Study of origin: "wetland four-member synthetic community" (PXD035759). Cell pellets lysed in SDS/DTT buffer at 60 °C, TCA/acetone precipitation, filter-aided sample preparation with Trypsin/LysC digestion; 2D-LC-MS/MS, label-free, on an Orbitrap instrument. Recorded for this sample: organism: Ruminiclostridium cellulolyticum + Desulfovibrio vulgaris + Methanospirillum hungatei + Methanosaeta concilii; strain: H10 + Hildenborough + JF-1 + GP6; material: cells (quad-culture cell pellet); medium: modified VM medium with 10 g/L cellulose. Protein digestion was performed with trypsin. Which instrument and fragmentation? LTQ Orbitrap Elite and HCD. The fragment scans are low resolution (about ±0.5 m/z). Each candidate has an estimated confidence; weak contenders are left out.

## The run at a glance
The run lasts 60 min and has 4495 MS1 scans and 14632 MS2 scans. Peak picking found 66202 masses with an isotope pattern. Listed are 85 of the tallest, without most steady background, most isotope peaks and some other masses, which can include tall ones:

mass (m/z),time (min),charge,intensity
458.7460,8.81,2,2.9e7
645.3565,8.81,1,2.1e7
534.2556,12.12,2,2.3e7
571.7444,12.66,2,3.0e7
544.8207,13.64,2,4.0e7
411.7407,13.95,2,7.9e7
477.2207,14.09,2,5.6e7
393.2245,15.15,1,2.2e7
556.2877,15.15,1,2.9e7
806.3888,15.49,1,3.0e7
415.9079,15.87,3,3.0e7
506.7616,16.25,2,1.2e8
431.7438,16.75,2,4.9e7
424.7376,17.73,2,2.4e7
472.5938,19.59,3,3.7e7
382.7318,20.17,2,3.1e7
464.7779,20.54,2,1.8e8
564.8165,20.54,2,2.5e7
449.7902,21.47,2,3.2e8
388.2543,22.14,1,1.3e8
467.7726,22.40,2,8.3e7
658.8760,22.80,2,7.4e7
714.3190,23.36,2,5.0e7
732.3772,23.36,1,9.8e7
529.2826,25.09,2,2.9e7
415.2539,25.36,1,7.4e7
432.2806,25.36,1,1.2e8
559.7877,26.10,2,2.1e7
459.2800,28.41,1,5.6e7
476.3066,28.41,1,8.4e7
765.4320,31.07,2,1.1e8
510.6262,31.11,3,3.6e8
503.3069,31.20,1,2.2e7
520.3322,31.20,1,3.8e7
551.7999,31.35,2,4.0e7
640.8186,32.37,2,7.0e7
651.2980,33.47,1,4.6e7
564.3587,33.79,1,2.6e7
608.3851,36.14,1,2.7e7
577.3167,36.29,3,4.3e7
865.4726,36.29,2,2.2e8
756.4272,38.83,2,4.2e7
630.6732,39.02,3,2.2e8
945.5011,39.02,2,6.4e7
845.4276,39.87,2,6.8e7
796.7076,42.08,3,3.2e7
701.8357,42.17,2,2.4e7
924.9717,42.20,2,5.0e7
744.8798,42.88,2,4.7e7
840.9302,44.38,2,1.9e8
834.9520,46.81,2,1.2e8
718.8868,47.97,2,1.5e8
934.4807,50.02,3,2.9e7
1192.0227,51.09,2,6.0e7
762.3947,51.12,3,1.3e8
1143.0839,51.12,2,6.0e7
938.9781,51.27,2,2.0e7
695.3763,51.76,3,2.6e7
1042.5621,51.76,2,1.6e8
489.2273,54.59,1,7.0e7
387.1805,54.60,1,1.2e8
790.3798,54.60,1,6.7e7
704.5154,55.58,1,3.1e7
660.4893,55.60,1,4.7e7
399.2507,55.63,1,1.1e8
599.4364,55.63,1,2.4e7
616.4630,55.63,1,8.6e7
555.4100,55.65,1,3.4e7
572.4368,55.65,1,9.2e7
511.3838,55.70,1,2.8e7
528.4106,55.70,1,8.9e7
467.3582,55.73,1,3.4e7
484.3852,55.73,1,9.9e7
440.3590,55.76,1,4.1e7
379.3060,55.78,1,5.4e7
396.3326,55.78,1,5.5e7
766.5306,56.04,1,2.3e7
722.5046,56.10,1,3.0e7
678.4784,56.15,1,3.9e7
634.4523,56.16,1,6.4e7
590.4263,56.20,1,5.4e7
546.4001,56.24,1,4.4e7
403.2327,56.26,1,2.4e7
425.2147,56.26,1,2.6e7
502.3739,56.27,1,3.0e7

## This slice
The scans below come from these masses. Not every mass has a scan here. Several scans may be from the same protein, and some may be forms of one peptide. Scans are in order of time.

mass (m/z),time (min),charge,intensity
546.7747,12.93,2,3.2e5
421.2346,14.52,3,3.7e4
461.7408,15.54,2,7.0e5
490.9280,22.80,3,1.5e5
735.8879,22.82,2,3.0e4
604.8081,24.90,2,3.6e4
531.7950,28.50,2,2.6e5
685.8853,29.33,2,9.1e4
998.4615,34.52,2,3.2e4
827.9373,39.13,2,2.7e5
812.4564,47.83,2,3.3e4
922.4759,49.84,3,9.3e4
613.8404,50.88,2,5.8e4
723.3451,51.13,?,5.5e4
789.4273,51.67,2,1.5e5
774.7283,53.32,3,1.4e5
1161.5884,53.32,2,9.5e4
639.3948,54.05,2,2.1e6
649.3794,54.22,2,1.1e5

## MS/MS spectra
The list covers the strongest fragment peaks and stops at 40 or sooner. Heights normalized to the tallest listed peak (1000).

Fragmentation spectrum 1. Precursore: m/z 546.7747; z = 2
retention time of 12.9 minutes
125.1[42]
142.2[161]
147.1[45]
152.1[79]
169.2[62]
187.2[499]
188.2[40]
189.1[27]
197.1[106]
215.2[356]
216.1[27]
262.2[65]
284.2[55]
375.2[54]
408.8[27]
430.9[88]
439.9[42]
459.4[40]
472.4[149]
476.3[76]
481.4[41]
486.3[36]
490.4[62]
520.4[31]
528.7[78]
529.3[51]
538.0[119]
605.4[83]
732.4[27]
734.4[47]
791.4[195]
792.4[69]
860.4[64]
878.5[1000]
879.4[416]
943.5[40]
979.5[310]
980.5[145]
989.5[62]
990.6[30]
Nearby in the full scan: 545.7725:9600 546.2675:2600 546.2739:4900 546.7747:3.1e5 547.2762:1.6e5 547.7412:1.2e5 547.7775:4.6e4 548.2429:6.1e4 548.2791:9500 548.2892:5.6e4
Match: LTSGEETLDK
Match confidence: 0.99
Other candidates: none
Fragment assignments:
* 147.1 = y1
* 262.2 = y2
* 375.2 = y3
* 476.3 = y4
* 605.4 = y5
* 734.4 = y6
* 791.4 = y7
* 878.5 = y8
* 439.9 = y8 2+
* 979.5 = y9
* 490.4 = y9 2+
* 215.2 = b2
* 459.4 = y4-NH3
* 860.4 = y8-H2O
* 430.9 = y8-H2O 2+
* 197.1 = b2-H2O
* 284.2 = b3-H2O
* 187.2 = a2
* 538.0 = parent-H2O 2+
* 792.4 = y7 M+1
* 879.4 = y8 M+1
* 980.5 = y9 M+1

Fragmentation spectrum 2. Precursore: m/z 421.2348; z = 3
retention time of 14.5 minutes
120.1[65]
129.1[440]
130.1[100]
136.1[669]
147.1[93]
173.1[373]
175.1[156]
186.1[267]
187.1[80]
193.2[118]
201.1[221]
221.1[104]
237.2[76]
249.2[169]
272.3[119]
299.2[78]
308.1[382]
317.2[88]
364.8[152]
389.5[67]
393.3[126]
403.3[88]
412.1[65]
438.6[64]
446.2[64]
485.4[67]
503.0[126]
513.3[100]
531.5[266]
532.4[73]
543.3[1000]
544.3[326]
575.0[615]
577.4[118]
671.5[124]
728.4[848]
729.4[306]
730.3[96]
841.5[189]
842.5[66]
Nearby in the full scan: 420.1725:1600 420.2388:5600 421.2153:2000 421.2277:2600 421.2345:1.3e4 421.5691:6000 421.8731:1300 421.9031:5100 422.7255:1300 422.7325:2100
Match: ISGYIGKPEAAR
Match confidence: 0.99
Other candidates: none
Fragment assignments:
* 175.1 = y1
* 317.2 = y3
* 446.2 = y4
* 543.3 = y5
* 272.3 = y5 2+
* 671.5 = y6
* 728.4 = y7
* 364.8 = y7 2+
* 841.5 = y8
* 503.0 = y9 2+
* 531.5 = y10 2+
* 575.0 = y11 2+
* 201.1 = b2
* 299.2 = y3-H2O
* 403.3 = b4-H2O
* 173.1 = a2
* 393.3 = a4
* 136.1 = imm Y
* 729.4 = y7 M+1
* 842.5 = y8 M+1

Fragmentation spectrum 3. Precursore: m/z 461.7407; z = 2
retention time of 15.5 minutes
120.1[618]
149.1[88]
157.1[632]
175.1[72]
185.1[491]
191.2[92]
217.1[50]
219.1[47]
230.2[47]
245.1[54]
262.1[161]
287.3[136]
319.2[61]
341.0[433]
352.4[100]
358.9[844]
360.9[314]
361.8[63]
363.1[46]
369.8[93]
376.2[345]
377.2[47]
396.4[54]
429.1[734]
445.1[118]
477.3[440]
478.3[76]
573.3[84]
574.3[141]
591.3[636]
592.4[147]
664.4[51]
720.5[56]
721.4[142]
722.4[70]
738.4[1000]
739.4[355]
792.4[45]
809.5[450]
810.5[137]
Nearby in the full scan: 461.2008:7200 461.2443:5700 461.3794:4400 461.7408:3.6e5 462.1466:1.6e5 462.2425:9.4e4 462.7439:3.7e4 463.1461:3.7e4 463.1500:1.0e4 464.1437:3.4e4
Match: LAFNTGGSR
Match confidence: 0.99
Other candidates: none
Fragment assignments:
* 175.1 = y1
* 262.1 = y2
* 319.2 = y3
* 376.2 = y4
* 477.3 = y5
* 591.3 = y6
* 738.4 = y7
* 369.8 = y7 2+
* 809.5 = y8
* 185.1 = b2
* 245.1 = y2-NH3
* 230.2 = y5-H2O 2+
* 573.3 = y6-H2O
* 574.3 = y6-NH3
* 287.3 = y6-H2O 2+
* 721.4 = y7-NH3
* 792.4 = y8-NH3
* 396.4 = y8-H2O 2+
* 157.1 = a2 or y1-H2O
* 120.1 = imm F
* 377.2 = y4 M+1
* 478.3 = y5 M+1
* 592.4 = y6 M+1
* 722.4 = y7-NH3 M+1
* 739.4 = y7 M+1
* 810.5 = y8 M+1

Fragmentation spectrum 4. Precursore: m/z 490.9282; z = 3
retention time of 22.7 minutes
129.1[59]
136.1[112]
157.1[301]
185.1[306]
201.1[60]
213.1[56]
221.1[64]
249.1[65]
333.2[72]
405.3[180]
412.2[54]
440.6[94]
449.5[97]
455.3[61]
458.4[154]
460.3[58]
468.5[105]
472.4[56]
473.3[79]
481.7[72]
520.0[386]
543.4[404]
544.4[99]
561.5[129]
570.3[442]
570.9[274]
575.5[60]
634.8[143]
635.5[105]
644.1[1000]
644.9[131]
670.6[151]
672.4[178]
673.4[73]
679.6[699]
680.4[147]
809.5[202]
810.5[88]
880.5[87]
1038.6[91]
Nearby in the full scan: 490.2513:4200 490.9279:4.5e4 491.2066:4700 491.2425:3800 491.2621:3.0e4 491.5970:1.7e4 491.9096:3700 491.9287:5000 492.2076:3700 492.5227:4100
Match: IAFTGTAHEPIGTR
Match confidence: 0.99
Other candidates: none
Fragment assignments:
* 333.2 = y3
* 543.4 = y5
* 672.4 = y6
* 809.5 = y7
* 880.5 = y8
* 440.6 = y8 2+
* 1038.6 = y10
* 520.0 = y10 2+
* 644.1 = y12 2+
* 679.6 = y13 2+
* 185.1 = b2
* 634.8 = y12-H2O 2+
* 670.6 = y13-H2O 2+
* 472.4 = b5-H2O
* 473.3 = b5-NH3
* 157.1 = y1-H2O or a2
* 405.3 = y7 2+ or a4
* 544.4 = y5 M+1
* 673.4 = y6 M+1
* 810.5 = y7 M+1

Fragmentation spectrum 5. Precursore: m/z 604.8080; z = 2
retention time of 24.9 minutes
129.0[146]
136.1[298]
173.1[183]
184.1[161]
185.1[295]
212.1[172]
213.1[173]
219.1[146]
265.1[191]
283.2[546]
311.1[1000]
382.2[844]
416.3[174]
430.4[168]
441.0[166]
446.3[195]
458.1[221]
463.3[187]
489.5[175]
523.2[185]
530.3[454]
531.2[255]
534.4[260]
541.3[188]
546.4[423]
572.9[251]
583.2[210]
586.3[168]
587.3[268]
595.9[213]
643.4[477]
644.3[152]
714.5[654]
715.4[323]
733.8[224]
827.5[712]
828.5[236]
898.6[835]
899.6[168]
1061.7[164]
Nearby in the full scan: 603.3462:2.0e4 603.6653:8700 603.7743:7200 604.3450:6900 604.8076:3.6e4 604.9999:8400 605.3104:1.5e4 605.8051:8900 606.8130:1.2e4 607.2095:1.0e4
Match: M[+15.9949]YALAINGSPR
Match confidence: 0.99
Other candidates: none
Fragment assignments:
* 416.3 = y4
* 530.3 = y5
* 643.4 = y6
* 714.5 = y7
* 827.5 = y8
* 898.6 = y9
* 1061.7 = y10
* 311.1 = b2
* 382.2 = b3
* 283.2 = a2
* 595.9 = parent-H2O 2+
* 136.1 = imm Y
* 644.3 = y6 M+1
* 715.4 = y7 M+1
* 828.5 = y8 M+1
* 899.6 = y9 M+1

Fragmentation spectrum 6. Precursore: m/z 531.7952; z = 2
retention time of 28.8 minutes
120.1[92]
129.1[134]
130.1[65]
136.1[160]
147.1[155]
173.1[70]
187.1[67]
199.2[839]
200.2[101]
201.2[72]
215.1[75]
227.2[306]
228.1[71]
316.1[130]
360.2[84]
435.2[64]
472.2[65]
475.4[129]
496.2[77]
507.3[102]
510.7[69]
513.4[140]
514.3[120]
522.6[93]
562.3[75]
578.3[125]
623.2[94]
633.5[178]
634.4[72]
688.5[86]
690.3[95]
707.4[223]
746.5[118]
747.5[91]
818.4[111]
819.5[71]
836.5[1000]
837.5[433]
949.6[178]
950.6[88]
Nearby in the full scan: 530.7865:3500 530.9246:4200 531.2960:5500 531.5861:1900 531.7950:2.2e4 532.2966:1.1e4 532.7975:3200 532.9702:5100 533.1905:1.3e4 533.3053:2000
Match: IIEEAFNVK
Match confidence: 0.99
Other candidates: none
Fragment assignments:
* 147.1 = y1
* 360.2 = y3
* 507.3 = y4
* 578.3 = y5
* 707.4 = y6
* 836.5 = y7
* 949.6 = y8
* 475.4 = y8 2+
* 227.2 = b2
* 129.1 = y1-H2O
* 690.3 = y6-NH3
* 818.4 = y7-H2O
* 199.2 = a2
* 120.1 = imm F
* 837.5 = y7 M+1
* 950.6 = y8 M+1

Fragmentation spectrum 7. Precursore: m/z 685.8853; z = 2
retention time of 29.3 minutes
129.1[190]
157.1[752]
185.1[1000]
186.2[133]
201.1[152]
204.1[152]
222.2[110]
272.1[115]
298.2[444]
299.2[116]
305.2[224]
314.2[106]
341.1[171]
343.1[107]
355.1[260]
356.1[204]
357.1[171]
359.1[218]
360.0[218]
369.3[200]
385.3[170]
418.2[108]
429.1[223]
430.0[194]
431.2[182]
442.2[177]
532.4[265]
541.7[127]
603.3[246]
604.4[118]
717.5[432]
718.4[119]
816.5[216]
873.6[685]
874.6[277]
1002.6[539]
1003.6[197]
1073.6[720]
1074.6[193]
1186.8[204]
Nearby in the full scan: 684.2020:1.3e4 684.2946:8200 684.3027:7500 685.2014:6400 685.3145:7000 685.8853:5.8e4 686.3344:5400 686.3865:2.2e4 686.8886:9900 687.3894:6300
Match: AIIAEGVNANLTGK
Match confidence: 0.99
Other candidates: none
Fragment assignments:
* 204.1 = y2
* 305.2 = y3
* 418.2 = y4
* 532.4 = y5
* 603.3 = y6
* 717.5 = y7
* 816.5 = y8
* 873.6 = y9
* 1002.6 = y10
* 1073.6 = y11
* 1186.8 = y12
* 185.1 = b2
* 298.2 = b3
* 369.3 = b4
* 129.1 = y1-H2O
* 157.1 = a2
* 604.4 = y6 M+1
* 718.4 = y7 M+1
* 874.6 = y9 M+1
* 1003.6 = y10 M+1
* 1074.6 = y11 M+1

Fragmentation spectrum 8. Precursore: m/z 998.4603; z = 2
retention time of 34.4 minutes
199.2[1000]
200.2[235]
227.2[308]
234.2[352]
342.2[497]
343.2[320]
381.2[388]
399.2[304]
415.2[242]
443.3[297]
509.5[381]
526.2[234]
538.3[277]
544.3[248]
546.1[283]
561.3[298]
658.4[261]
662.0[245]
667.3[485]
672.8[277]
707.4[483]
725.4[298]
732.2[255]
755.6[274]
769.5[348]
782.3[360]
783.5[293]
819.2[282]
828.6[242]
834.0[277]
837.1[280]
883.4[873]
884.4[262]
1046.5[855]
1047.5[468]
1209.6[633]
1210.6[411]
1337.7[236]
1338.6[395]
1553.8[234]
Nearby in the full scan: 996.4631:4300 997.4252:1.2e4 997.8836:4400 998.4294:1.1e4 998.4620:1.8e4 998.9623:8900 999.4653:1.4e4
Match: LIDTSEQYYTDSAQFSK
Match confidence: 0.99
Other candidates: none
Fragment assignments:
* 234.2 = y2
* 381.2 = y3
* 509.5 = y4
* 667.3 = y6
* 782.3 = y7
* 883.4 = y8
* 1046.5 = y9
* 1209.6 = y10
* 1337.7 = y11
* 1553.8 = y13
* 227.2 = b2
* 342.2 = b3
* 443.3 = b4
* 199.2 = a2
* 415.2 = a4
* 884.4 = y8 M+1
* 1047.5 = y9 M+1
* 1210.6 = y10 M+1

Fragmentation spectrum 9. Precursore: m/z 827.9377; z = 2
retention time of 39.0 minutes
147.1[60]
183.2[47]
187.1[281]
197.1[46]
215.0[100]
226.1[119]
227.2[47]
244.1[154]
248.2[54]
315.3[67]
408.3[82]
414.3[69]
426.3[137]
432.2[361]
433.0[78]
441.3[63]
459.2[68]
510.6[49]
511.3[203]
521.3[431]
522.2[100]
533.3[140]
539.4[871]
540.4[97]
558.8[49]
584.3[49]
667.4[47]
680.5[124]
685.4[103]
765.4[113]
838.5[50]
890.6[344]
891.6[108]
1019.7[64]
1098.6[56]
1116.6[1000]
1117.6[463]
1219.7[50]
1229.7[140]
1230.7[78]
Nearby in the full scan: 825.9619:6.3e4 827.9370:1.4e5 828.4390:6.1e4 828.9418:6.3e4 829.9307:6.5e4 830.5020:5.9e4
Match: [-17.0265]-QADKLPEPIFTPSTK
Match confidence: 0.99
Other candidates: none
Fragment assignments:
* 147.1 = y1
* 248.2 = y2
* 432.2 = y4
* 533.3 = y5
* 680.5 = y6
* 890.6 = y8
* 1019.7 = y9
* 510.6 = y9 2+
* 1116.6 = y10
* 558.8 = y10 2+
* 1229.7 = y11
* 183.2 = b2
* 426.3 = b4
* 539.4 = b5
* 765.4 = b7
* 414.3 = y4-H2O
* 1098.6 = y10-H2O
* 408.3 = b4-H2O
* 521.3 = b5-H2O
* 511.3 = a5
* 433.0 = y4 M+1
* 522.2 = b5-H2O M+1
* 540.4 = b5 M+1
* 891.6 = y8 M+1
* 1117.6 = y10 M+1
* 1230.7 = y11 M+1

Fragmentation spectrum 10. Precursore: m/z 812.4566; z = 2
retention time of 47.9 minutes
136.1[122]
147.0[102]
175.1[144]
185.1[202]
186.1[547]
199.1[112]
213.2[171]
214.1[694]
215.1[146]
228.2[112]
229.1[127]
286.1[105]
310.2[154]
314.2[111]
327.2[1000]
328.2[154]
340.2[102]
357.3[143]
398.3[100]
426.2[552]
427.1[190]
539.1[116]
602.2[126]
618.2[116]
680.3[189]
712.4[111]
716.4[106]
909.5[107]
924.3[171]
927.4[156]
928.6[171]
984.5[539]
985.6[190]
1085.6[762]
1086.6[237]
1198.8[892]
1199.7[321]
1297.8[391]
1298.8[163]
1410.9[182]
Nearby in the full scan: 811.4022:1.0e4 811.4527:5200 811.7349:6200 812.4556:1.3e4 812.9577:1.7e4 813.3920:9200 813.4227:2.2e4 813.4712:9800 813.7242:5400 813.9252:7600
Match: NVLVITGDPIANIER
Match confidence: 0.99
Other candidates: none
Fragment assignments:
* 175.1 = y1
* 602.2 = y5
* 927.4 = y8
* 984.5 = y9
* 1085.6 = y10
* 1198.8 = y11
* 1297.8 = y12
* 1410.9 = y13
* 214.1 = b2
* 327.2 = b3
* 426.2 = b4
* 539.1 = b5
* 909.5 = b9
* 286.1 = y2-H2O
* 310.2 = b3-NH3
* 680.3 = b7-NH3
* 186.1 = a2
* 398.3 = a4
* 427.1 = b4 M+1
* 985.6 = y9 M+1
* 1086.6 = y10 M+1
* 1199.7 = y11 M+1
* 1298.8 = y12 M+1

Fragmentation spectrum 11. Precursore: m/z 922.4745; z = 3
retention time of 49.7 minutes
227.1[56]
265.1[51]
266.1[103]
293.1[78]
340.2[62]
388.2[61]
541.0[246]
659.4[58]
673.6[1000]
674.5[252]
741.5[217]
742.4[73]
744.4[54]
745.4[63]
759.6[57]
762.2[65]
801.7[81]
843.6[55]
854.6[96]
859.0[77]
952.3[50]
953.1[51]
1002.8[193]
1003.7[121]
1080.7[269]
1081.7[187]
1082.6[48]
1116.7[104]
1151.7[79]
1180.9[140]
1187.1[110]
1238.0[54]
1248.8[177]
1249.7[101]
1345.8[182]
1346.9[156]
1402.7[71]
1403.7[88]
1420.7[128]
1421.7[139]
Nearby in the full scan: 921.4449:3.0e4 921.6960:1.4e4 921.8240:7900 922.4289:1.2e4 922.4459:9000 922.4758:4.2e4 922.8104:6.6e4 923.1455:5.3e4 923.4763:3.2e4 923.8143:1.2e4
Match: EYLENITWDKQPPAPELPQEVIR
Match confidence: 0.99
Other candidates: none
Fragment assignments:
* 741.5 = y6
* 854.6 = y7
* 1080.7 = y9
* 541.0 = y9 2+
* 1151.7 = y10
* 1248.8 = y11
* 1345.8 = y12
* 673.6 = y12 2+
* 801.7 = y14 2+
* 859.0 = y15 2+
* 952.3 = y16 2+
* 1002.8 = y17 2+
* 1180.9 = y20 2+
* 293.1 = b2
* 1420.7 = b11
* 759.6 = b12 2+
* 843.6 = b14 2+
* 388.2 = b3-H2O
* 744.4 = b6-H2O
* 745.4 = b6-NH3
* 1402.7 = b11-H2O
* 1403.7 = b11-NH3
* 265.1 = a2
* 742.4 = y6 M+1
* 1081.7 = y9 M+1
* 1249.7 = y11 M+1
* 1346.9 = y12 M+1
* 1421.7 = b11 M+1

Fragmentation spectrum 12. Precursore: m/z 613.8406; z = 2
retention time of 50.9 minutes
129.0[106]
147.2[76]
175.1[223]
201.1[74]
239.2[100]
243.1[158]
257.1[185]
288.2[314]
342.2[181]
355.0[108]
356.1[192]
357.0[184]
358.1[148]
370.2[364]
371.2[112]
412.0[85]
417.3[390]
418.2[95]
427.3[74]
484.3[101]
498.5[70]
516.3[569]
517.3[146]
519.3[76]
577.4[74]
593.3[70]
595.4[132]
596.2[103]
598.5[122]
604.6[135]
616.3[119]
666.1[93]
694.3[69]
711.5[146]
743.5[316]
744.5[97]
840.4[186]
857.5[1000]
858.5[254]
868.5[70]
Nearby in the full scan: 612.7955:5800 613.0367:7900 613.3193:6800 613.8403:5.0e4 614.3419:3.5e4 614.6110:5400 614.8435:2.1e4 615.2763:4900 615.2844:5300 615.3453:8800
Match: IVAAERAFHGR
Match confidence: 0.40
Other candidates: none of these (0.60)
Fragment assignments:
* 175.1 = y1
* 516.3 = y4
* 743.5 = y6
* 484.3 = b5
* 711.5 = b7
* 858.5 = b8
* 840.4 = b8-H2O
* 517.3 = y4 M+1
* 744.5 = y6 M+1

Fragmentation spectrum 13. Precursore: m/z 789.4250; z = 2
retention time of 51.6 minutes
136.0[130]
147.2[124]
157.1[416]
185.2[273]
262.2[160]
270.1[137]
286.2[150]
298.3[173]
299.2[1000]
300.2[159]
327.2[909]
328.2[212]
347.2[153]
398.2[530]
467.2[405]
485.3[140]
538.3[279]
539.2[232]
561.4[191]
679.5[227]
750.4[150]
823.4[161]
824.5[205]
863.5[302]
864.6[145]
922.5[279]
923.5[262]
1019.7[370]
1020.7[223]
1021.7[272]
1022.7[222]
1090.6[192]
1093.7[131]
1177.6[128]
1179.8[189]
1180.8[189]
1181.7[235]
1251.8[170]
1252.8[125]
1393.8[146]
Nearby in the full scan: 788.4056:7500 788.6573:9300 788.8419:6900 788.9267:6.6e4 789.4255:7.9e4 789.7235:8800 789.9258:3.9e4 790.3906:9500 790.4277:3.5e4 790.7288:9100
Match: ALTDSAGVLLEFVDK
Match confidence: 0.99
Other candidates: none
Fragment assignments:
* 147.2 = y1
* 262.2 = y2
* 750.4 = y6
* 863.5 = y7
* 1019.7 = y9
* 1090.6 = y10
* 1177.6 = y11
* 1393.8 = y13
* 185.2 = b2
* 286.2 = b3
* 157.1 = a2
* 864.6 = y7 M+1
* 1020.7 = y9 M+1

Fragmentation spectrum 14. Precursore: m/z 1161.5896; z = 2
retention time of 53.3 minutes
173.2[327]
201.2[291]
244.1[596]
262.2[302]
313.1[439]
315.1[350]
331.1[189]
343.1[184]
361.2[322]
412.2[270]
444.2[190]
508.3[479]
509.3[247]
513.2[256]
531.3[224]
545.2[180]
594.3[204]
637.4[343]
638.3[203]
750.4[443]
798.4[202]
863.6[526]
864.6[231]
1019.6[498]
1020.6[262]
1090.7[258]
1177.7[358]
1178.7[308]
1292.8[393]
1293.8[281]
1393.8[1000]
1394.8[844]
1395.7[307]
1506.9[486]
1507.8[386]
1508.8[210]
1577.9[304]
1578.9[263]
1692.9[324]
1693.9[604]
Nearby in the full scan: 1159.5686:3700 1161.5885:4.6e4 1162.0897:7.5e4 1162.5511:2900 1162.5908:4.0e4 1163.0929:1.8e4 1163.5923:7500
Compared with scan 13, this peptide measures about 744.33 Da heavier. Shared peaks include that scan's y2, y6, y7, y9, y10, y11 and y13.
Match: TVNESVDALTDSAGVLLEFVDK
Match confidence: 0.99
Other candidates: none
Fragment assignments:
* 262.2 = y2
* 361.2 = y3
* 508.3 = y4
* 637.4 = y5
* 750.4 = y6
* 863.6 = y7
* 1019.6 = y9
* 1090.7 = y10
* 1177.7 = y11
* 1292.8 = y12
* 1393.8 = y13
* 1506.9 = y14
* 1577.9 = y15
* 1692.9 = y16
* 201.2 = b2
* 315.1 = b3
* 444.2 = b4
* 531.3 = b5
* 513.2 = b5-H2O
* 798.4 = b8-H2O
* 173.2 = a2
* 864.6 = y7 M+1
* 1020.6 = y9 M+1
* 1178.7 = y11 M+1
* 1293.8 = y12 M+1
* 1394.8 = y13 M+1
* 1507.8 = y14 M+1
* 1578.9 = y15 M+1

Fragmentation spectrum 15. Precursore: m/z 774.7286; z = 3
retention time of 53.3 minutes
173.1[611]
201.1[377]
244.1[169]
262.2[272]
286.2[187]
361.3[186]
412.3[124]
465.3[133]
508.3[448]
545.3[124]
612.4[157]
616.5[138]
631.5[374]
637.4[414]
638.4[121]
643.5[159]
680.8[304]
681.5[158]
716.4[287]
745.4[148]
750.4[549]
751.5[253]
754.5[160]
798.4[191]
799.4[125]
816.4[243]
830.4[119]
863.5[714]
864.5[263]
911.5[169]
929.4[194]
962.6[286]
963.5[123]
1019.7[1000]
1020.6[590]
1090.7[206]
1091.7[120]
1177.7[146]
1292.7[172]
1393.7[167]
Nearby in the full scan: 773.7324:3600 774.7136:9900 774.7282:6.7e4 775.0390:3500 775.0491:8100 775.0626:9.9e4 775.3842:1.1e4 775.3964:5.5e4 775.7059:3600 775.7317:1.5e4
The same neutral mass as scan 14, at another charge and at about the same time. Recurring here: scan 14's y5, y6, y7, y9, y10, y11, y12 and y13.
Match: TVNESVDALTDSAGVLLEFVDK
Match confidence: 0.99
Other candidates: none
Fragment assignments:
* 262.2 = y2
* 361.3 = y3
* 508.3 = y4
* 637.4 = y5
* 750.4 = y6
* 863.5 = y7
* 962.6 = y8
* 1019.7 = y9
* 1090.7 = y10
* 1177.7 = y11
* 1292.7 = y12
* 1393.7 = y13
* 201.1 = b2
* 745.4 = b7
* 816.4 = b8
* 929.4 = b9
* 465.3 = b9 2+
* 680.8 = b14 2+
* 244.1 = y2-H2O
* 612.4 = b6-H2O
* 798.4 = b8-H2O
* 911.5 = b9-H2O
* 643.5 = b13-H2O 2+
* 173.1 = a2
* 638.4 = y5 M+1
* 751.5 = y6 M+1
* 799.4 = b8-H2O M+1
* 864.5 = y7 M+1
* 963.5 = y8 M+1
* 1020.6 = y9 M+1
* 1091.7 = y10 M+1

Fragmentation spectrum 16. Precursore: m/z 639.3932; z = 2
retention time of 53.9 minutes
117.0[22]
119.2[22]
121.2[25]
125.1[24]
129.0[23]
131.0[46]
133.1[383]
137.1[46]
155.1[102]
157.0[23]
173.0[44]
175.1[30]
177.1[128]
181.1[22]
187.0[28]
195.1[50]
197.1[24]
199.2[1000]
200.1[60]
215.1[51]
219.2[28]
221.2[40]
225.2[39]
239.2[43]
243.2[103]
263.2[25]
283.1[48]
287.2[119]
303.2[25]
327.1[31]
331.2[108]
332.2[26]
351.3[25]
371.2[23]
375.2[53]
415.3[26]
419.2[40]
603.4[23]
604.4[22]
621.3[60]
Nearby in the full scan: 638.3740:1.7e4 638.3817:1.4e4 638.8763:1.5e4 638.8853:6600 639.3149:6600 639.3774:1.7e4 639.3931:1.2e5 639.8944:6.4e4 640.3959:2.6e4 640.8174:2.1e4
Match: unknown

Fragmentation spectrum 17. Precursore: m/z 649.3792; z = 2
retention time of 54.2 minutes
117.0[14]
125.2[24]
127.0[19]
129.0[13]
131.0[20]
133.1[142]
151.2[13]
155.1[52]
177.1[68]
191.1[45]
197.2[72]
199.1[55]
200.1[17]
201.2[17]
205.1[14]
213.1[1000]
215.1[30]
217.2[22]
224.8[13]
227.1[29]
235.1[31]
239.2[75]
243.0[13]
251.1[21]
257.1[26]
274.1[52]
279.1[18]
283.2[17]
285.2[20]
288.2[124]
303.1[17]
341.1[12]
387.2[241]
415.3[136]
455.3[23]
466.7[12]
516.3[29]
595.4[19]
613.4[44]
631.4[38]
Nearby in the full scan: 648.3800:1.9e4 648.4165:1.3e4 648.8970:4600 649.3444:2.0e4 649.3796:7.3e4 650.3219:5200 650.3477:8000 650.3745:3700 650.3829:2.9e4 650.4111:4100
Match: none found

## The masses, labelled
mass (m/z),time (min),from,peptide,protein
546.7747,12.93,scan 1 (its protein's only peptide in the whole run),LTSGEETLDK,Peptidyl-prolyl cis-trans isomerase (B8I939) (rests on one peptide)
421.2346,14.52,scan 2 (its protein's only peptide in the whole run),ISGYIGKPEAAR,mutL (rests on one peptide)
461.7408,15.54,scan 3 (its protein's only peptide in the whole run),LAFNTGGSR,FAD dependent oxidoreductase (B8I0I5) (rests on one peptide)
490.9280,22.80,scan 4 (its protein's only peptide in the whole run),IAFTGTAHEPIGTR,rplJ (rests on one peptide)
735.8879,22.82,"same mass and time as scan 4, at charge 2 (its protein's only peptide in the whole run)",IAFTGTAHEPIGTR,rplJ (rests on one peptide)
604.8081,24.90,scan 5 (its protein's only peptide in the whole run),M[+15.9949]YALAINGSPR,"FMN reductase, NADPH-dependent (Q72DW0) (rests on one peptide)"
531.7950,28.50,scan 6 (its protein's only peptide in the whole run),IIEEAFNVK,PhoH-like protein (B8I731) (rests on one peptide)
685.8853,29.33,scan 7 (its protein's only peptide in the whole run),AIIAEGVNANLTGK,Pyridine nucleotide-disulphide oxidoreductase domain protein (B8I9F7) (rests on one peptide)
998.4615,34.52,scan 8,LIDTSEQYYTDSAQFSK,Methyl-accepting chemotaxis sensory transducer (B8I6I6)
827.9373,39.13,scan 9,[-17.0265]-QADKLPEPIFTPSTK,purC
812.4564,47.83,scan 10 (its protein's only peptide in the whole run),NVLVITGDPIANIER,Methylenetetrahydrofolate reductase (B8I637) (rests on one peptide)
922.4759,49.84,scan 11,EYLENITWDKQPPAPELPQEVIR,purC
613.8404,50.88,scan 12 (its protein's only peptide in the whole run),IVAAERAFHGR (only a guess),"argD, if the peptide is right (rests on one peptide)"
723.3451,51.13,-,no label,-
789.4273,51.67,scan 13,ALTDSAGVLLEFVDK,Methyl-accepting chemotaxis sensory transducer (B8I6I6)
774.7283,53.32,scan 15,TVNESVDALTDSAGVLLEFVDK,Methyl-accepting chemotaxis sensory transducer (B8I6I6)
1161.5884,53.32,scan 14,TVNESVDALTDSAGVLLEFVDK,Methyl-accepting chemotaxis sensory transducer (B8I6I6)
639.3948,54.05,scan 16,"likely an ethoxylated polymer, one of a series with steps of C2H4O",-
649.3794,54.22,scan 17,no label,-

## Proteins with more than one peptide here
- Scans 8, 13, 14 and 15: 3 peptides of Methyl-accepting chemotaxis sensory transducer (Ccel_0496, B8I6I6). These scans cover residues 291-312 and 321-337 of its 414 residues.
- Scans 9 and 11: 2 peptides of Phosphoribosylaminoimidazole-succinocarboxamide synthase (purC, B8I5V3). These scans cover residues 141-155 and 253-275 of its 298 residues.